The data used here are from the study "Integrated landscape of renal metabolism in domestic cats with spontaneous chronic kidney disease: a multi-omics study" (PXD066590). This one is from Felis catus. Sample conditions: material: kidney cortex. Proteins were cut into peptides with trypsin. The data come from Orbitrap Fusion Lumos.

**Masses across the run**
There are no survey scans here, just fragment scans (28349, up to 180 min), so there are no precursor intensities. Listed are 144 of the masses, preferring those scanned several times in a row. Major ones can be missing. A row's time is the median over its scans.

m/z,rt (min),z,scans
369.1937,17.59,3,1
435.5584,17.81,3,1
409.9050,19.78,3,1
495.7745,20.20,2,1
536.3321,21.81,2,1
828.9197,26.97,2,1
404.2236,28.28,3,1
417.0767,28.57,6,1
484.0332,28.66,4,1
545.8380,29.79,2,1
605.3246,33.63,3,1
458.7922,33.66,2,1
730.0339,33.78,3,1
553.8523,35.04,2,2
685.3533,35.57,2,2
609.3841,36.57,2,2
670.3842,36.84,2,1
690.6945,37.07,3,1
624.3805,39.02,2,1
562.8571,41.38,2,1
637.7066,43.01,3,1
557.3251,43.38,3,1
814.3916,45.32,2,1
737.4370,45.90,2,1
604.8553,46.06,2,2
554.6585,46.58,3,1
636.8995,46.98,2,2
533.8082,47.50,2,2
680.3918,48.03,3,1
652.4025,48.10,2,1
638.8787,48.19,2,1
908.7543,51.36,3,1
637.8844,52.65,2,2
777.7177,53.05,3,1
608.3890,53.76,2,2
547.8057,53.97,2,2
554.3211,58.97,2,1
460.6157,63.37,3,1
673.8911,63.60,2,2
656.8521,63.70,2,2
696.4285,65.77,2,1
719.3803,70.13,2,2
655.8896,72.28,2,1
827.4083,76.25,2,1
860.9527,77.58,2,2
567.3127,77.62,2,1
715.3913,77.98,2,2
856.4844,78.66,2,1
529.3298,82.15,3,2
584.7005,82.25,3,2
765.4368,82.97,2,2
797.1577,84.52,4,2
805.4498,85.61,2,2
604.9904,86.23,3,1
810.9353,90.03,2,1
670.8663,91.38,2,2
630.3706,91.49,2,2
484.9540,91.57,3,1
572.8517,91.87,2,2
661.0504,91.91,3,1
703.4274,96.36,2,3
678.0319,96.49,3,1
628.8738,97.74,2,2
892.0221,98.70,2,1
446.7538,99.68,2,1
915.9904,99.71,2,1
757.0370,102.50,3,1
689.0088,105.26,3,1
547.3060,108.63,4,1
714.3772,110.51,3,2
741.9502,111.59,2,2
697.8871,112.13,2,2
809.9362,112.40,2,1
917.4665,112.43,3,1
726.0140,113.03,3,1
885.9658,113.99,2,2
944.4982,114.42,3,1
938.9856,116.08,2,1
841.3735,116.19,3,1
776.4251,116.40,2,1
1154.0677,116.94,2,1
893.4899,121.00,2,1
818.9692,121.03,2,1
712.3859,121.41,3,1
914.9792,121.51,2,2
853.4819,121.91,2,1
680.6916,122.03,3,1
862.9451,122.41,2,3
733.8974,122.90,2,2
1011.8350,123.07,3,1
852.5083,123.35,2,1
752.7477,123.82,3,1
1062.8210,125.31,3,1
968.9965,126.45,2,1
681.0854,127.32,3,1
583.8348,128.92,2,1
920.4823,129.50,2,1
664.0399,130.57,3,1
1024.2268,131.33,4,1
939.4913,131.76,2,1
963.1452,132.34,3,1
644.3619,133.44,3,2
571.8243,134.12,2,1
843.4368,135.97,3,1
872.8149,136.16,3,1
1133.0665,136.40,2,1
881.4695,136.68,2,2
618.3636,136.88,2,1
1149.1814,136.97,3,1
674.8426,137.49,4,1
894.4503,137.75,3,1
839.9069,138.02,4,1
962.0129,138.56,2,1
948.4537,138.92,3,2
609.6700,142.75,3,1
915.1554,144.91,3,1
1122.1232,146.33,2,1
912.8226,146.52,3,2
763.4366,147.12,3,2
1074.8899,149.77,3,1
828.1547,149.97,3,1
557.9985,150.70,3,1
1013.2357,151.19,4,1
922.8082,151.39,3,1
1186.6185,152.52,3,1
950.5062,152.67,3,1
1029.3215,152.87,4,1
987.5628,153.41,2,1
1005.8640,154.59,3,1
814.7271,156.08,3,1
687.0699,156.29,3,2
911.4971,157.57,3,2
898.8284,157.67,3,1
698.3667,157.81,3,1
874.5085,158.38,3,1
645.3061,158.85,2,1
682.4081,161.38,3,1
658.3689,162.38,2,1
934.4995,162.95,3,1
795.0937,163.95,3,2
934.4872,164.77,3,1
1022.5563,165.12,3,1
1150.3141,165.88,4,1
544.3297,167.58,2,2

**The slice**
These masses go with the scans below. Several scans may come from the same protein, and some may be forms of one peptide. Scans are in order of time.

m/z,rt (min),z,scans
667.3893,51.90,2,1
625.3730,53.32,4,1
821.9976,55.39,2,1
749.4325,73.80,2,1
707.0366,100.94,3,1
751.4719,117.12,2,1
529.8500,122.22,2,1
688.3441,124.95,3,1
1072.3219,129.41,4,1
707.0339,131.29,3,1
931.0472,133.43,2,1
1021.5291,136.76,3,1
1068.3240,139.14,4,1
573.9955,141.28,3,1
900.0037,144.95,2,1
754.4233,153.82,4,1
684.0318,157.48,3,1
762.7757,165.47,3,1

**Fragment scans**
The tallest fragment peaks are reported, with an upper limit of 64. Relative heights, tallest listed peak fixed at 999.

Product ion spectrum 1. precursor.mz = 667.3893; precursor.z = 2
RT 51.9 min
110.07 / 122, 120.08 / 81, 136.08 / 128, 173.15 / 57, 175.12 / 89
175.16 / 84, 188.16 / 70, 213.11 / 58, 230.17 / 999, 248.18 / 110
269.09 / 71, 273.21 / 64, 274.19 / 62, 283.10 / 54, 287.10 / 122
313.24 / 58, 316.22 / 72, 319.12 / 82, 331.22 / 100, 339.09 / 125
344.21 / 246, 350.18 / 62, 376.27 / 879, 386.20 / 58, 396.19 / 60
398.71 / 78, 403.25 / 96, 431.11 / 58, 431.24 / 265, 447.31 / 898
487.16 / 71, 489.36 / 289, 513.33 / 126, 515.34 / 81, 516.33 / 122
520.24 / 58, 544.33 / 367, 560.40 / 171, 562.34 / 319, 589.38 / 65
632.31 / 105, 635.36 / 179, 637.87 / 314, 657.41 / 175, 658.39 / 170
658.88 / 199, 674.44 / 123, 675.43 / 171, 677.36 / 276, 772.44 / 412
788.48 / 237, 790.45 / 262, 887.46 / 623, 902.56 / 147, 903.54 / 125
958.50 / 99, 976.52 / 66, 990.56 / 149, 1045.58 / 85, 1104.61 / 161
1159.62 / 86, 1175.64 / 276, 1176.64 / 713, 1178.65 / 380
Peak assignments:
intact tag	230.17
a1	316.22
b1	344.21
y1	376.27
a2	403.25
b2	431.24
y2	447.31
a3	516.33
b3	544.33
y3	562.34
b4	657.41
precursor-H2O^2+	658.39
precursor-NH3^2+	658.88
y4	677.36
b5	772.44
y5	790.45
b6	887.46
y6	903.54
b7	958.50
y7	990.56
Assignment: [TMT6plex]-NSLIDDAK[TMT6plex]
Assignment confidence: confident, 99%
Alternative assignments: none close
Protein: Nudix hydrolase domain-containing protein (NUDT7, A0ABI7WP96)

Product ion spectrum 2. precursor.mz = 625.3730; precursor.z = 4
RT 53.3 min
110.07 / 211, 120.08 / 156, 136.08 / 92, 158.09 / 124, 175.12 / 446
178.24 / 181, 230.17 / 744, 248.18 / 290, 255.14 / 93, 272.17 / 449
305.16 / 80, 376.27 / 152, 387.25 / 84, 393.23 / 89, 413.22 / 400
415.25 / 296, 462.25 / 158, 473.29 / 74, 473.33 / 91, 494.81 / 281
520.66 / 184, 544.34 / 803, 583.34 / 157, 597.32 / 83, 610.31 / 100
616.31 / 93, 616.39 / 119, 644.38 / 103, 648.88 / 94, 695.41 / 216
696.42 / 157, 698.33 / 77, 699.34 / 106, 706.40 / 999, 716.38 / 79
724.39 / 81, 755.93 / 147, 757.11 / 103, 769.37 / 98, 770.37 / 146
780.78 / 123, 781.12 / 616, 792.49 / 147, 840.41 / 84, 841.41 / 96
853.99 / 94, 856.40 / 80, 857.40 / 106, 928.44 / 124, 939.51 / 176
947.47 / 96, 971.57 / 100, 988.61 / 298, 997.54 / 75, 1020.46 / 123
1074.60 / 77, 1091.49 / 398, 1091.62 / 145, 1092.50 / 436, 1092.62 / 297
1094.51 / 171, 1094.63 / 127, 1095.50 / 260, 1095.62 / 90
Peak assignments:
immonium Y	136.08
y1-NH3	158.09
y1	175.12
intact tag	230.17
y2-NH3	255.14
y2	272.17
a2	387.25
b2	415.25
internal-DK[TMT6plex]	473.29
y6^2+	494.81
y9^3+	520.66
y7^2+	544.34
b4	583.34
b8^2+	648.88
y14^3+	695.41
b5	696.42
b9^2+	706.40
b10^2+	755.93
y4	792.49
b12^2+	853.99
b7	939.51
y6-NH3	971.57
y6	988.61
Assignment: [TMT6plex]-GQPALQDK[TMT6plex]DVPVYK[TMT6plex]PR
Assignment confidence: confident, 99%
Alternative assignments: none close
Protein: Choline dehydrogenase (CHDH, A0ABI7ZAN6)

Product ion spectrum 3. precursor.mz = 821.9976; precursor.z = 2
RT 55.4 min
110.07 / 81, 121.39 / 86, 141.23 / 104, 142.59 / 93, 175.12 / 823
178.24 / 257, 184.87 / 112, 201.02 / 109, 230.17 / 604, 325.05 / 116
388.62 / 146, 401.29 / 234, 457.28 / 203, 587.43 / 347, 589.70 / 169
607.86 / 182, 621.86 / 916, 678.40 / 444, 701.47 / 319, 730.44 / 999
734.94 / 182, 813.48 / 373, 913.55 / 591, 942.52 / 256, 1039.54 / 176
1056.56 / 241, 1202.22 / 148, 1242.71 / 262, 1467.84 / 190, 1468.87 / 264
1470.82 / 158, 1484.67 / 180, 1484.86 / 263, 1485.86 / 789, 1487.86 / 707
Peak assignments:
y1	175.12
intact tag	230.17
y3	401.29
b1	587.43
b7^2+	621.86
b8^2+	678.40
b2	701.47
y6	730.44
b9^2+	734.94
precursor-NH3^2+	813.48
b4	913.55
y8	942.52
y9-NH3	1039.54
y9	1056.56
b7	1242.71
b9	1468.87
Assignment: [TMT6plex]-K[TMT6plex]NPDSLELIR
Assignment confidence: confident, 99%
Alternative assignments: none close
Protein: Argininosuccinate lyase (ASL, A0ABI7XTX6)

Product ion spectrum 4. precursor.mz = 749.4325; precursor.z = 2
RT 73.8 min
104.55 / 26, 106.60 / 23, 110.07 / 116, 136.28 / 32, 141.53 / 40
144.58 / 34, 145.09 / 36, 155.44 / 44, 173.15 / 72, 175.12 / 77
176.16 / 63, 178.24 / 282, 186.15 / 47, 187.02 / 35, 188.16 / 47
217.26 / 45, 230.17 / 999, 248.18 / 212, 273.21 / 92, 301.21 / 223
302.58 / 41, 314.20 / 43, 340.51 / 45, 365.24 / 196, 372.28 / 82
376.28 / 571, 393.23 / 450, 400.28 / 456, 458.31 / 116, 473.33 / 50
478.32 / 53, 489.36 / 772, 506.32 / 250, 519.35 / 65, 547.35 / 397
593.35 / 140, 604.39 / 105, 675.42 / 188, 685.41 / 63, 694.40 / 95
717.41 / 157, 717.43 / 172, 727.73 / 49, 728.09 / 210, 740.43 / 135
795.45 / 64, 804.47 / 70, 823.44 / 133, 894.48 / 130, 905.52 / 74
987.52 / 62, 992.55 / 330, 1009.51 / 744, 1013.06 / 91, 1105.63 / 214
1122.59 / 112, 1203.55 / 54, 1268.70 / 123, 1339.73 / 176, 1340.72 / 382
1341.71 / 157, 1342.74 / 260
Peak assignments:
intact tag	230.17
a1	365.24
y1	376.28
b1	393.23
a2	478.32
y2	489.36
b2	506.32
b3	593.35
y3	604.39
y4	675.42
b4	694.40
precursor-H2O^2+	740.43
a5	795.45
y5	804.47
b5	823.44
b6	894.48
y6	905.52
y7	992.55
b7	1009.51
y8	1105.63
b8	1122.59
Assignment: [TMT6plex]-YLSTEADIK[TMT6plex]
Assignment confidence: confident, 99%
Alternative assignments: none close
Protein: Choline dehydrogenase (CHDH, A0ABI7ZAN6)

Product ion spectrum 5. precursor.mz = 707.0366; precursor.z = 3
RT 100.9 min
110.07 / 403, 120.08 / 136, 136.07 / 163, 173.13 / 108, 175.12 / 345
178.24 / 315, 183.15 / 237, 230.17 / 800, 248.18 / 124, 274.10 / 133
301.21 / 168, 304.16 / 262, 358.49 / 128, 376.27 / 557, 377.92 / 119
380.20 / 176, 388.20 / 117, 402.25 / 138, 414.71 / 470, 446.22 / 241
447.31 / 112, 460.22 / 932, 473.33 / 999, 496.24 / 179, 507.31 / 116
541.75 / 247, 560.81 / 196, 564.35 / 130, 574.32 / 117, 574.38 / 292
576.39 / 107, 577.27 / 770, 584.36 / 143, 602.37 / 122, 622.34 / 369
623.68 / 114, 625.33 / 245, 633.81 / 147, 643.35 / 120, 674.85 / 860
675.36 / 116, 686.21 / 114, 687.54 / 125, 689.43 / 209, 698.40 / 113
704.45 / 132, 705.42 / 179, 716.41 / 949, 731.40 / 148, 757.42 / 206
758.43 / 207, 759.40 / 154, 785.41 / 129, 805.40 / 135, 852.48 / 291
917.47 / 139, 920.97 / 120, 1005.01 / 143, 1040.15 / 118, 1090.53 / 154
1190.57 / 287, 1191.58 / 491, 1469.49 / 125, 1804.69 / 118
Peak assignments:
immonium H	110.07
immonium F	120.08
immonium Y	136.07
intact tag	230.17
b1	301.21
y1	376.27
b5^2+	380.20
b6^2+	460.22
y2	473.33
a3	507.31
b7^2+	541.75
y3	574.38
b8^2+	577.27
b4	622.34
b9^2+	633.81
y4	705.42
a5	731.40
b5	759.40
y5	852.48
Assignment: [TMT6plex]-AYASHC[Carbamidomethyl]YALFMTPK[TMT6plex] at M+1
Assignment confidence: confident, 99%
Alternative assignments: none close
Protein: C-type lectin domain-containing protein (LOC101081885, A0ABI7VYN0)

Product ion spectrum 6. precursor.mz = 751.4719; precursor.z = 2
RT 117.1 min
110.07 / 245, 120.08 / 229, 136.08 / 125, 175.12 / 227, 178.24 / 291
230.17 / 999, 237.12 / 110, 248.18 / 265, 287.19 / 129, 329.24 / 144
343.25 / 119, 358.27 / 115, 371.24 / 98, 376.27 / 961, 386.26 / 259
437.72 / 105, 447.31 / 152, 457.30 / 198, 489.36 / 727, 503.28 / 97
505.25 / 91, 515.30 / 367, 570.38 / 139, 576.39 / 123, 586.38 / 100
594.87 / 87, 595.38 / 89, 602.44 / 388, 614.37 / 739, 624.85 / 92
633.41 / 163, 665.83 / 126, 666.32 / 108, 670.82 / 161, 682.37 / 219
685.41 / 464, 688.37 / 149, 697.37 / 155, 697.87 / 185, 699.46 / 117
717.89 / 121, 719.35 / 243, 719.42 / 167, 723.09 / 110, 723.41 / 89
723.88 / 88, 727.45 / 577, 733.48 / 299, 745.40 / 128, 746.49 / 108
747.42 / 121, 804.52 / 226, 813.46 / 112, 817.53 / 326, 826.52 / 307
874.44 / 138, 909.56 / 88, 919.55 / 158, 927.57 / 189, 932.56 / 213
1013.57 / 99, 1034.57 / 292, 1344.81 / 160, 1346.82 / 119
Peak assignments:
intact tag	230.17
b1	287.19
a2	358.27
y1	376.27
b2	386.26
b3	457.30
y2	489.36
b4	570.38
y3	576.39
b5	685.41
y5	817.53
y6	932.56
b8	1013.57
Assignment: [TMT6plex]-GVALN[Deamidated]QLSLK[TMT6plex]
Assignment confidence: confident, 99%
Alternative assignments: none close
Protein: Argininosuccinate lyase (ASL, A0ABI7XTX6)

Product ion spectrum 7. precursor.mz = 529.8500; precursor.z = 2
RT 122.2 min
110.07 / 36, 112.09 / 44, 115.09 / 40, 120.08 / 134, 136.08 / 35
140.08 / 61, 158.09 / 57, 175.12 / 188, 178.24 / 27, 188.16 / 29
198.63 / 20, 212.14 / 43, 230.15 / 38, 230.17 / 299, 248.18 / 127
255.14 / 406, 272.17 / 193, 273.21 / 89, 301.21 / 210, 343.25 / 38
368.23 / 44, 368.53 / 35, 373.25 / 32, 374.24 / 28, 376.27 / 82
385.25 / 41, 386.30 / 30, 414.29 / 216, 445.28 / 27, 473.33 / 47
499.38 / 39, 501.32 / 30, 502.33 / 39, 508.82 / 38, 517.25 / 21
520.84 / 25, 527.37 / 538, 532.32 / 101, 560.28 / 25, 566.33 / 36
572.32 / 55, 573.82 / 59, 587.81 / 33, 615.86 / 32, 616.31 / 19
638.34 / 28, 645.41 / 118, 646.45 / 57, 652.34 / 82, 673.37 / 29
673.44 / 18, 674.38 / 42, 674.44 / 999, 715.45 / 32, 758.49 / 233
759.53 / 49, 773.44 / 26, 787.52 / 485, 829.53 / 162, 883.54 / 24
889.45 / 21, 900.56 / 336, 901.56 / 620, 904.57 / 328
Peak assignments:
immonium R-NH3	112.09
immonium F	120.08
y1-NH3	158.09
y1	175.12
intact tag	230.17
y2-NH3	255.14
y2	272.17
a1	273.21
b1	301.21
y3-NH3	368.23
internal-LLF	374.24
y3	385.25
a2	386.30
b2	414.29
a3	499.38
precursor-H2O^2+	520.84
b3	527.37
y4	532.32
y5	645.41
a4	646.45
b4	674.44
y6	758.49
a5	759.53
b5	787.52
Assignment: [TMT6plex]-ALLFIPR
Assignment confidence: probable, 90%
Alternative assignments: none close
Protein: Histidine kinase/HSP90-like ATPase domain-containing protein (HSP90AB1, A0ABI7XV76)

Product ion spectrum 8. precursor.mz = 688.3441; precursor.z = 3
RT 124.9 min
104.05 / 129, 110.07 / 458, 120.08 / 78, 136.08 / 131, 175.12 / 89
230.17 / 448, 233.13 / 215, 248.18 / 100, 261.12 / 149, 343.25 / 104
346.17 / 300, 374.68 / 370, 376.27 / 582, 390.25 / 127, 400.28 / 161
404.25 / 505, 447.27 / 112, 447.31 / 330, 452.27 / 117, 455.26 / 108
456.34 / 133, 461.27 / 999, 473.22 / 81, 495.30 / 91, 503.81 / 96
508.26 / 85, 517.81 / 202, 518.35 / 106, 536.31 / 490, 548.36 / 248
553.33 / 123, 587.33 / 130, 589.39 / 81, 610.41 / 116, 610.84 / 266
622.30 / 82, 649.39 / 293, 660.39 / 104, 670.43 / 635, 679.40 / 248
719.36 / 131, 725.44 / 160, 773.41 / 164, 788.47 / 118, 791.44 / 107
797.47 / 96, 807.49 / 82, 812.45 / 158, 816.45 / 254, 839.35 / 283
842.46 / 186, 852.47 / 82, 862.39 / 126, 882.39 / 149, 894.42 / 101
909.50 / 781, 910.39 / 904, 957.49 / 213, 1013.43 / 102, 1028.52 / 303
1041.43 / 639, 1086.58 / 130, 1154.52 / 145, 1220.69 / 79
Peak assignments:
immonium M	104.05
immonium Y	136.08
intact tag	230.17
y1	376.27
y5^2+	455.26
b2	508.26
y2	536.31
b3	622.30
y3	649.39
y4	812.45
b5	839.35
a6	882.39
y5	909.50
b6	910.39
a7	1013.43
b7	1041.43
b8	1154.52
Assignment: [TMT6plex]-DYNC[Carbamidomethyl]GAMLPYIC[Carbamidomethyl]K[TMT6plex]
Assignment confidence: confident, 99%
Alternative assignments: none close
Protein: C-type lectin domain-containing protein (LOC101081885, A0ABI7VYN0)

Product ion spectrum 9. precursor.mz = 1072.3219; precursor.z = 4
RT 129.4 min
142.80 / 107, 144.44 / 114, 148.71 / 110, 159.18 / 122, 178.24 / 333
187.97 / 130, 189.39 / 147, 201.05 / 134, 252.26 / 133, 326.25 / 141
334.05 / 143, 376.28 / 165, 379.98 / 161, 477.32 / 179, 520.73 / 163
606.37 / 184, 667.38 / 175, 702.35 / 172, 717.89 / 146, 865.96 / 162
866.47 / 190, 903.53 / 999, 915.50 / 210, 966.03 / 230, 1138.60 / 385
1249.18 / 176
Peak assignments:
y1	376.28
y2	477.32
y3	606.37
internal-PLLSQQ	667.38
b4	702.35
b12^2+	865.96
b12^2+ M+1	866.47
y6	903.53
b13^2+	915.50
b14^2+	966.03
b18^2+	1138.60
Assignment: [TMT6plex]-DLEDLGGM[Oxidation]K[TMT6plex]PTVVTSSGNPSEPLLSQQQPSLETK[TMT6plex]
Assignment confidence: probable, 90%
Alternative assignments: none close
Protein: Anion exchange protein (SLC4A1, A0ABI7ZBZ1)

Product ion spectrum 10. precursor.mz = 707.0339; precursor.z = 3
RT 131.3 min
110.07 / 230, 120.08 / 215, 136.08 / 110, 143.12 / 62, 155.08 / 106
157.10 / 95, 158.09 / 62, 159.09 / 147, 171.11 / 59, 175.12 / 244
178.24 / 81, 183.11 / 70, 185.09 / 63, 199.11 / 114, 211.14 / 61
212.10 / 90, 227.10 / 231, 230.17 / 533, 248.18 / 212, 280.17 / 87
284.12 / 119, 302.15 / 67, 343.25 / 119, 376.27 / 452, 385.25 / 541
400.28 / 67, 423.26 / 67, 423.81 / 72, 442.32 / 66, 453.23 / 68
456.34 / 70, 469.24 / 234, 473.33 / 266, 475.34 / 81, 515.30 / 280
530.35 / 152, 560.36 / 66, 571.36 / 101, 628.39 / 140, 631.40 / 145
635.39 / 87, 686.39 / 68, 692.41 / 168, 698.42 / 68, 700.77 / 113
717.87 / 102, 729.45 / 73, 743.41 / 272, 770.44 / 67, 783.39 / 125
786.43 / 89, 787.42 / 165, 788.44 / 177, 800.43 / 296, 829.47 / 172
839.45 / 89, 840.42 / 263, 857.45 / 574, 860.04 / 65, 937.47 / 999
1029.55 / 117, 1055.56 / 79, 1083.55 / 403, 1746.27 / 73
Peak assignments:
internal-GP	155.08
y1-NH3	158.09
y1	175.12
internal-PE-CO	199.11
internal-PL	211.14
internal-GGP	212.10
internal-PE	227.10
intact tag	230.17
internal-GPE	284.12
y3	385.25
b2	400.28
y9^2+	469.24
b3	515.30
b4	628.39
b5	743.41
y7	783.39
b6	800.43
b7-H2O	839.45
y8	840.42
b7	857.45
y9	937.47
a9	1055.56
b9	1083.55
Assignment: [TMT6plex]-GLDLN[Deamidated]GGPEVPGGPEDPLR
Assignment confidence: confident, 99%
Alternative assignments: none close
Protein: Anion exchange protein (SLC4A1, A0ABI7ZBZ1)

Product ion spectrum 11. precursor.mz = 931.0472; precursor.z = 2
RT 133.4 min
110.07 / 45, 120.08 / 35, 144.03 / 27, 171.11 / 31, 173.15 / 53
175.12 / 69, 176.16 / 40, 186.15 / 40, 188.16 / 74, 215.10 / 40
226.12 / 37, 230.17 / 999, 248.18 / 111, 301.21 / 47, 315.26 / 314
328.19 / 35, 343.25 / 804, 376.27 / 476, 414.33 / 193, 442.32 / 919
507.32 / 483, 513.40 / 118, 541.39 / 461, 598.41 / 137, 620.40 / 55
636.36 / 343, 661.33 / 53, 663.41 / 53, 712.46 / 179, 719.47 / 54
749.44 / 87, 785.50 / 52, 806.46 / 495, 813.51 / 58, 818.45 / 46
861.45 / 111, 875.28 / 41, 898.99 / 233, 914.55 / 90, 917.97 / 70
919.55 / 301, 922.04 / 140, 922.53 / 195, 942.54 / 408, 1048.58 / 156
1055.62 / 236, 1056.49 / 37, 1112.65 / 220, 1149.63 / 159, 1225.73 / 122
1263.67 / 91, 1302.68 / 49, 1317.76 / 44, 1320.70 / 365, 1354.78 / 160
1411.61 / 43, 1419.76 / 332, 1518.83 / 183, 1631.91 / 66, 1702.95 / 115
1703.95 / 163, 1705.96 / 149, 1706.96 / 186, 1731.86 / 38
Peak assignments:
internal-IG	171.11
intact tag	230.17
a1	315.26
b1	343.25
y1	376.27
a2	414.33
b2	442.32
y2	507.32
a3	513.40
b3	541.39
b4	598.41
y3	636.36
b5	712.46
y4	749.44
a6	785.50
y5	806.46
b6	813.51
a7	914.55
y6	919.55
precursor-H2O^2+	922.04
precursor-NH3^2+	922.53
b7	942.54
y7	1048.58
b8	1055.62
b9	1112.65
y8	1149.63
b10	1225.73
y9	1263.67
y10-H2O	1302.68
y10	1320.70
b11	1354.78
y11	1419.76
y12	1518.83
Assignment: [TMT6plex]-LVVGNTEIGIEMK[TMT6plex]
Assignment confidence: confident, 99%
Alternative assignments: none close
Protein: Xanthine dehydrogenase/oxidase (XDH, Q9MYW6)

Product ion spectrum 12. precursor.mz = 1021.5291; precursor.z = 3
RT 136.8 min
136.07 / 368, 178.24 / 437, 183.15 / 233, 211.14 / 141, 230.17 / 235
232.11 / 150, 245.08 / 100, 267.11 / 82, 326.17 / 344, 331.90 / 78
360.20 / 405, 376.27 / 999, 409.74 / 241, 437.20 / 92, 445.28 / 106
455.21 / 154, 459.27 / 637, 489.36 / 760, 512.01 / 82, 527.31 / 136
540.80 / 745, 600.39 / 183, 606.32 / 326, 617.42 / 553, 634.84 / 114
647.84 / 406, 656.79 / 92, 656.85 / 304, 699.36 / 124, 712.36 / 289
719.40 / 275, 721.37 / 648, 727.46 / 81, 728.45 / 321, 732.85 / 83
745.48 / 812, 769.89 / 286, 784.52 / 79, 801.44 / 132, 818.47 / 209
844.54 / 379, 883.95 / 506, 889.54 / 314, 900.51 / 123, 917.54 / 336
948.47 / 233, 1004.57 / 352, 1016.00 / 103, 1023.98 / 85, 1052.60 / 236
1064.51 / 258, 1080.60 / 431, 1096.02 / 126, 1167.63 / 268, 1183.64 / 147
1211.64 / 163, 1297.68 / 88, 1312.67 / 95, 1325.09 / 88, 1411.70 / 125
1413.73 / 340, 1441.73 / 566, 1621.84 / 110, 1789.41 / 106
Peak assignments:
immonium Y	136.07
internal-PI-CO	183.15
internal-PI	211.14
intact tag	230.17
internal-DE	245.08
internal-PID	326.17
b4^2+	360.20
y1	376.27
b5^2+	409.74
internal-EPID	455.21
b6^2+	459.27
y2	489.36
b7^2+	540.80
y3-NH3	600.39
b8^2+	606.32
y3	617.42
b9-H2O^2+	647.84
b9^2+	656.85
b10-H2O^2+	712.36
b4	719.40
b10^2+	721.37
y4-H2O	727.46
y4-NH3	728.45
y4	745.48
b11^2+	769.89
b5-NH3	801.44
b5	818.47
y5	844.54
b13^2+	883.95
a6	889.54
b6-NH3	900.51
b6	917.54
b14^2+	948.47
y6	1004.57
a7	1052.60
y15-H2O^2+	1064.51
b7	1080.60
y7	1167.63
a8	1183.64
b8	1211.64
y9	1411.70
a10	1413.73
b10	1441.73
y11	1621.84
Assignment: [TMT6plex]-RGFEVVYMTEPIDEYC[Carbamidomethyl]VQQLK[TMT6plex]
Assignment confidence: confident, 99%
Alternative assignments: none close
Protein: Histidine kinase/HSP90-like ATPase domain-containing protein (HSP90AB1, A0ABI7XV76)

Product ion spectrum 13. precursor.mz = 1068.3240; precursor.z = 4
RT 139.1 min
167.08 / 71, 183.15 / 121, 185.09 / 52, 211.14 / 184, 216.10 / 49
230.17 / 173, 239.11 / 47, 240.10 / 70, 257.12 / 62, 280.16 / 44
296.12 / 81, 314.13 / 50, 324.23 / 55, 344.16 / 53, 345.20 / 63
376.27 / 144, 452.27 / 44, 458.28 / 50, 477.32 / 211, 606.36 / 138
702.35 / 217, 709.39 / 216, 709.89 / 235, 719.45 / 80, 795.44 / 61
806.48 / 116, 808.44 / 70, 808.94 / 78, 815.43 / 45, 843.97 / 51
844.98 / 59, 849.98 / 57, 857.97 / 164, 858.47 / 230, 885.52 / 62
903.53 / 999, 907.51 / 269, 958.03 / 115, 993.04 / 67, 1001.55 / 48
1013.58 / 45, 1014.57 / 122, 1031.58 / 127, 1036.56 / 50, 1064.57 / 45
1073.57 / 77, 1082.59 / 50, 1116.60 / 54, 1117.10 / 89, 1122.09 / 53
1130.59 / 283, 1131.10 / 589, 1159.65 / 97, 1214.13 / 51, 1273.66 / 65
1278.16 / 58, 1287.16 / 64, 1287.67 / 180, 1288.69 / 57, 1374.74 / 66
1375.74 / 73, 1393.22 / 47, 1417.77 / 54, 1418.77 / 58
Compared with scan 9, the neutral mass is about 15.99 Da lighter. The peaks in common include that scan's b4, y1, y2, y3 and y6. Moved by the same mass, divided by the ion's charge: that scan's b12^2+ to 857.97, b13^2+ to 907.51, b14^2+ to 958.03, b18^2+ to 1130.59.
Peak assignments:
internal-PS-H2O	167.08
internal-PL-CO	183.15
internal-PS	185.09
internal-PL	211.14
internal-SQ	216.10
intact tag	230.17
internal-QQ	257.12
internal-PSE-H2O	296.12
internal-PSE	314.13
internal-PLL	324.23
internal-SQQ	344.16
b1	345.20
y1	376.27
y6^2+	452.27
b2	458.28
y2	477.32
y3	606.36
b4	702.35
b9^2+	709.39
b9^2+ M+1	709.89
y4	719.45
y5	806.48
b11^2+	808.44
b11^2+ M+1	808.94
b5	815.43
b12^2+	857.97
b12^2+ M+1	858.47
y6-H2O	885.52
y6	903.53
b13^2+	907.51
b14^2+	958.03
b15^2+	1001.55
y7-H2O	1013.58
y7-NH3	1014.57
y7	1031.58
b16-NH3^2+	1036.56
b17-H2O^2+	1064.57
b17^2+	1073.57
b18-NH3^2+	1122.09
b18^2+	1130.59
b18^2+ M+1	1131.10
y8	1159.65
b20-NH3^2+	1214.13
b21-H2O^2+	1278.16
b21^2+	1287.16
b21^2+ M+1	1287.67
y10	1374.74
y10 M+1	1375.74
b9	1417.77
b9 M+1	1418.77
Assignment: [TMT6plex]-DLEDLGGMK[TMT6plex]PTVVTSSGNPSEPLLSQQQPSLETK[TMT6plex]
Assignment confidence: confident, 99%
Alternative assignments: none close
Protein: Anion exchange protein (SLC4A1, A0ABI7ZBZ1)

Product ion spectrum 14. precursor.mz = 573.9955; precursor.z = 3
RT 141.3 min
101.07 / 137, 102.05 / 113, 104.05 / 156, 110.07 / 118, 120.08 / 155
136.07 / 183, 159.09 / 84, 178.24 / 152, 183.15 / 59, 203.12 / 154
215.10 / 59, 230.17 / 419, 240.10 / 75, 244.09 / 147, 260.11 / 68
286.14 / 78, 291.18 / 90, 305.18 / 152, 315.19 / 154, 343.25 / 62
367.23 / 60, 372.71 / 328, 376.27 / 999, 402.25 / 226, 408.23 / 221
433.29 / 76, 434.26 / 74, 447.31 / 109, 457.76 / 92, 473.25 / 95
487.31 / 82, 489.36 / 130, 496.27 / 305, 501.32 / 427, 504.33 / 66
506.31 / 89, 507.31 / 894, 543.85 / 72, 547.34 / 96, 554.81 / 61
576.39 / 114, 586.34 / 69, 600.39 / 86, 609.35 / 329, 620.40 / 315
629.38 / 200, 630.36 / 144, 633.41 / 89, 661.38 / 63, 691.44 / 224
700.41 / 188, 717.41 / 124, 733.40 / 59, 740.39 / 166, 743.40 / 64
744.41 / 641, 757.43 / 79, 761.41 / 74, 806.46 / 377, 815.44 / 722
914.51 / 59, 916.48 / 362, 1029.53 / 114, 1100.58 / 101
Peak assignments:
immonium Q	101.07
immonium M	104.05
internal-VD	215.10
intact tag	230.17
internal-QD	244.09
internal-DAV	286.14
y1	376.27
b2	402.25
b3	501.32
y2	507.31
y3	620.40
b4	629.38
y4	691.44
b5	744.41
y5	806.46
b6	815.44
b7	914.51
b8	1029.53
b9	1100.58
Assignment: [TMT6plex]-TAVQDAVDALMK[TMT6plex]
Assignment confidence: confident, 99%
Alternative assignments: none close
Protein: Ran-GTPase activating protein 1 C-terminal domain-containing protein (RANGAP1, A0ABI8AEX2)

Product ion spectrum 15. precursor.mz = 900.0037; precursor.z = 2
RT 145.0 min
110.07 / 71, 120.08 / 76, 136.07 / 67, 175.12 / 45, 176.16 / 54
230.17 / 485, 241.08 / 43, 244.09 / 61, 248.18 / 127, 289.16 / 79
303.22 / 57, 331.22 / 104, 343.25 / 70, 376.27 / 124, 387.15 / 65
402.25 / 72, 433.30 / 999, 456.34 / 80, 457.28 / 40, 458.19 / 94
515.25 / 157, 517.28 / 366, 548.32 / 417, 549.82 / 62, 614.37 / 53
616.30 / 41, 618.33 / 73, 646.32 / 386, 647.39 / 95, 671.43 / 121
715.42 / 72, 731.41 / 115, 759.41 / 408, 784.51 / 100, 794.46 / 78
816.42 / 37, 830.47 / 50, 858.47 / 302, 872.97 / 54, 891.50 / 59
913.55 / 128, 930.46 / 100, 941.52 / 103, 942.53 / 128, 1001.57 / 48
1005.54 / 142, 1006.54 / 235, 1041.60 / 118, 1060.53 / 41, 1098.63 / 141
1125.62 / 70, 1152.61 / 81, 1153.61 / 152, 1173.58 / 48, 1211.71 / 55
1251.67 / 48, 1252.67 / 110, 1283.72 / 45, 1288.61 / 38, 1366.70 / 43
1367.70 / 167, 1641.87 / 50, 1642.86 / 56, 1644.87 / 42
Peak assignments:
immonium F	120.08
intact tag	230.17
a1	303.22
b1	331.22
y1	376.27
b2	402.25
y2	433.30
b3	517.28
y3	548.32
a4	618.33
b4	646.32
y4	647.39
a5	731.41
b5	759.41
y5	794.46
a6	830.47
b6	858.47
y6	941.52
b7	1005.54
b8	1152.61
b9	1251.67
b10	1366.70
Assignment: [TMT6plex]-TADELVFFVN[Deamidated]GK[TMT6plex]
Assignment confidence: confident, 99%
Alternative assignments: none close
Protein: Xanthine dehydrogenase/oxidase (XDH, Q9MYW6)

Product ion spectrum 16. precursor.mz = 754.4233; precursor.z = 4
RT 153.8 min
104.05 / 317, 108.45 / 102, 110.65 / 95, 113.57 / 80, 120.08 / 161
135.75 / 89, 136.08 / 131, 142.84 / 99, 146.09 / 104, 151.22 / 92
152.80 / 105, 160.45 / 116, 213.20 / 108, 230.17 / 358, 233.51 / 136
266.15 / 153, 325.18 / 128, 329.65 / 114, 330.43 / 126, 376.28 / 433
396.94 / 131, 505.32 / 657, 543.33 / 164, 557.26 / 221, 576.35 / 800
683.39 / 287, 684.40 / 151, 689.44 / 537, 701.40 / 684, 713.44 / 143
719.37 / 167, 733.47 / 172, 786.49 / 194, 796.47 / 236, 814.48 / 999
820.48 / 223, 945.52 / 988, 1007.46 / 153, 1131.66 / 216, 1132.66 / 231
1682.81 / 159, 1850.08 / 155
Peak assignments:
immonium M	104.05
intact tag	230.17
y1	376.28
y2	505.32
b3	543.33
y3	576.35
b5-H2O	683.39
y4	689.44
b5	701.40
a6	786.49
b6-H2O	796.47
b6	814.48
y5	820.48
b7	945.52
y8	1131.66
y8 M+1	1132.66
Assignment: [TMT6plex]-VVDASIMPSVVSGNLNAPTIMIAEK[TMT6plex]
Assignment confidence: probable, 90%
Alternative assignments: none close
Protein: Choline dehydrogenase (CHDH, A0ABI7ZAN6)

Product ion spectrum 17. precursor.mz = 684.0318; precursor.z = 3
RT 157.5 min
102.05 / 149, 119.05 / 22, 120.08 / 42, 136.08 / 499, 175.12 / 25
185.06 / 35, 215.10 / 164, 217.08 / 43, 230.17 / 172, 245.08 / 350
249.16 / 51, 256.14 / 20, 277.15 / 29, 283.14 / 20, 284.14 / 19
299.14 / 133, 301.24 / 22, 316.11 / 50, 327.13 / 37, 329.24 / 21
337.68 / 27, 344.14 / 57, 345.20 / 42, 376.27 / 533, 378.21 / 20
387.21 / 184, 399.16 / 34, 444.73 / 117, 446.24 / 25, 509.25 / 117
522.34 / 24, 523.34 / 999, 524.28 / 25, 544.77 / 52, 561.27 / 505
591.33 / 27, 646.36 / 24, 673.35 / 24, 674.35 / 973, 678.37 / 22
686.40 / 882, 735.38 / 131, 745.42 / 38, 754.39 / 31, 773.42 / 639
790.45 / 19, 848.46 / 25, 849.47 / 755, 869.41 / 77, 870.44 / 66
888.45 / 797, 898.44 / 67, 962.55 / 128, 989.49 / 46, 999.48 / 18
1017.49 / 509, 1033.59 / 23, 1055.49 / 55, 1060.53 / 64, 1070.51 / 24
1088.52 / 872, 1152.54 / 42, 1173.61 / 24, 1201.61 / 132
Peak assignments:
immonium E	102.05
immonium F	120.08
immonium Y	136.08
internal-VD	215.10
internal-TD	217.08
intact tag	230.17
internal-DE	245.08
internal-IY-CO	249.16
internal-IY	277.15
internal-YY-CO	299.14
internal-DEA	316.11
internal-YY	327.13
internal-VDE	344.14
b1	345.20
y1	376.27
b2	446.24
y2	523.34
b3	561.27
a4	646.36
b4	674.35
y3	686.40
a5	745.42
b5	773.42
y4	849.47
b6-H2O	870.44
b6	888.45
y5	962.55
a7	989.49
b7-H2O	999.48
b7	1017.49
y6	1033.59
a8	1060.53
b8-H2O	1070.51
b8	1088.52
a9	1173.61
b9	1201.61
Assignment: [TMT6plex]-DTDIVDEAIYYFK[TMT6plex]
Assignment confidence: confident, 99%
Alternative assignments: none close
Protein: Actin-related protein 2/3 complex subunit 3 (ARPC3, A0ABI8ADX7)

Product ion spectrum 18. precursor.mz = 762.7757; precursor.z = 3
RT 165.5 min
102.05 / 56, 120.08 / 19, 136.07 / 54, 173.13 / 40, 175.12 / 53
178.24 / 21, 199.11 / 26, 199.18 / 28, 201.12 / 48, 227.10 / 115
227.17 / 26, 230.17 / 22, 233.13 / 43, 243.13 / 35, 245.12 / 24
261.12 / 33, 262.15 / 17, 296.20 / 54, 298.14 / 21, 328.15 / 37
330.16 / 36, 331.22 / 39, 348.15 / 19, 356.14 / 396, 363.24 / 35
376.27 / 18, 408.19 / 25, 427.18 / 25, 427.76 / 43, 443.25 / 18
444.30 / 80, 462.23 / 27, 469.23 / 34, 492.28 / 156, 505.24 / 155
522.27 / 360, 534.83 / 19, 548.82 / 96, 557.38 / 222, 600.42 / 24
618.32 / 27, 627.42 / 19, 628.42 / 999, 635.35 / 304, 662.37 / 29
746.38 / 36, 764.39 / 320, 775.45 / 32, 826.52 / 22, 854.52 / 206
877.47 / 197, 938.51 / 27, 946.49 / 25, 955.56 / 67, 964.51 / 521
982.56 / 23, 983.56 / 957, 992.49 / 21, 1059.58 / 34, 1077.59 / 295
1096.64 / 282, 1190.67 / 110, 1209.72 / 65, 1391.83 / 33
Peak assignments:
immonium E	102.05
immonium Y	136.07
internal-LS-CO	173.13
y1	175.12
internal-PE-CO	199.11
internal-LL-CO	199.18
internal-LS	201.12
internal-PE	227.10
internal-LL	227.17
intact tag	230.17
internal-PY-CO	233.13
internal-EI	243.13
y2-NH3	245.12
internal-PY	261.12
y2	262.15
internal-APE	298.14
internal-SIE	330.16
b1	331.22
internal-PYS	348.15
internal-PEE	356.14
y3-NH3	408.19
internal-APEE	427.18
internal-LSIE	443.25
b2	444.30
internal-PEEI	469.23
y4-NH3	505.24
y4	522.27
b3	557.38
a4	600.42
y5-NH3	618.32
b4	628.42
y5	635.35
y6-H2O	746.38
y6	764.39
a6	826.52
b6	854.52
y7	877.47
y8-H2O	946.49
a7	955.56
y8	964.51
b7	983.56
y9-H2O	1059.58
y9	1077.59
b8	1096.64
y10	1190.67
b9	1209.72
b11-H2O	1391.83
Assignment: [TMT6plex]-TLLAPEEILLSIEIPYSR
Assignment confidence: confident, 99%
Alternative assignments: none close
Protein: Xanthine dehydrogenase/oxidase (XDH, Q9MYW6)

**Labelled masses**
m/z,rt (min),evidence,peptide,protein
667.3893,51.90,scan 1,[TMT6plex]-NSLIDDAK[TMT6plex],NUDT7
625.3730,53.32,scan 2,[TMT6plex]-GQPALQDK[TMT6plex]DVPVYK[TMT6plex]PR,CHDH
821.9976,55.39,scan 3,[TMT6plex]-K[TMT6plex]NPDSLELIR,ASL
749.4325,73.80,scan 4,[TMT6plex]-YLSTEADIK[TMT6plex],CHDH
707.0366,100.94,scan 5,[TMT6plex]-AYASHC[Carbamidomethyl]YALFMTPK[TMT6plex] at M+1,C-type lectin domain-containing protein (A0ABI7VYN0)
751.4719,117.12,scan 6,[TMT6plex]-GVALN[Deamidated]QLSLK[TMT6plex],ASL
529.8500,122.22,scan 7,[TMT6plex]-ALLFIPR,HSP90AB1
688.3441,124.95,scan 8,[TMT6plex]-DYNC[Carbamidomethyl]GAMLPYIC[Carbamidomethyl]K[TMT6plex],C-type lectin domain-containing protein (A0ABI7VYN0)
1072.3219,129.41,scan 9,[TMT6plex]-DLEDLGGM[Oxidation]K[TMT6plex]PTVVTSSGNPSEPLLSQQQPSLETK[TMT6plex],SLC4A1
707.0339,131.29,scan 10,[TMT6plex]-GLDLN[Deamidated]GGPEVPGGPEDPLR,SLC4A1
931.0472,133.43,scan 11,[TMT6plex]-LVVGNTEIGIEMK[TMT6plex],XDH
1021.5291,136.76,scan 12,[TMT6plex]-RGFEVVYMTEPIDEYC[Carbamidomethyl]VQQLK[TMT6plex],HSP90AB1
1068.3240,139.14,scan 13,[TMT6plex]-DLEDLGGMK[TMT6plex]PTVVTSSGNPSEPLLSQQQPSLETK[TMT6plex],SLC4A1
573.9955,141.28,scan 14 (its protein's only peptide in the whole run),[TMT6plex]-TAVQDAVDALMK[TMT6plex],RANGAP1 (rests on one peptide)
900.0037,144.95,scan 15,[TMT6plex]-TADELVFFVN[Deamidated]GK[TMT6plex],XDH
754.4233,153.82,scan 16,[TMT6plex]-VVDASIMPSVVSGNLNAPTIMIAEK[TMT6plex],CHDH
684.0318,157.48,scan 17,[TMT6plex]-DTDIVDEAIYYFK[TMT6plex],ARPC3
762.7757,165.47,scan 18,[TMT6plex]-TLLAPEEILLSIEIPYSR,XDH

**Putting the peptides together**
- Scans 2, 4 and 16: 3 peptides of Choline dehydrogenase (CHDH, A0ABI7ZAN6). These scans cover residues 482-490, 572-596 and 603-618 of its 624 residues.
- Scans 3 and 6: 2 peptides of Argininosuccinate lyase (ASL, A0ABI7XTX6). These scans cover residues 288-297 and 402-411 of its 464 residues.
- Scans 5 and 8: 2 peptides of C-type lectin domain-containing protein (LOC101081885, A0ABI7VYN0). These scans cover residues 135-148 and 249-261 of its 264 residues.
- Scans 7 and 12: 2 peptides of Histidine kinase/HSP90-like ATPase domain-containing protein (HSP90AB1, A0ABI7XV76). These scans cover residues 315-321 and 490-510 of its 708 residues.
- Scans 9, 10 and 13: 2 peptides of Anion exchange protein (SLC4A1, A0ABI7ZBZ1). These scans cover residues 202-235 and 403-421 of its 960 residues.
- Scans 11, 15 and 18: 3 peptides of Xanthine dehydrogenase/oxidase (XDH, Q9MYW6). These scans cover residues 2-13, 257-269 and 394-411 of its 1331 residues.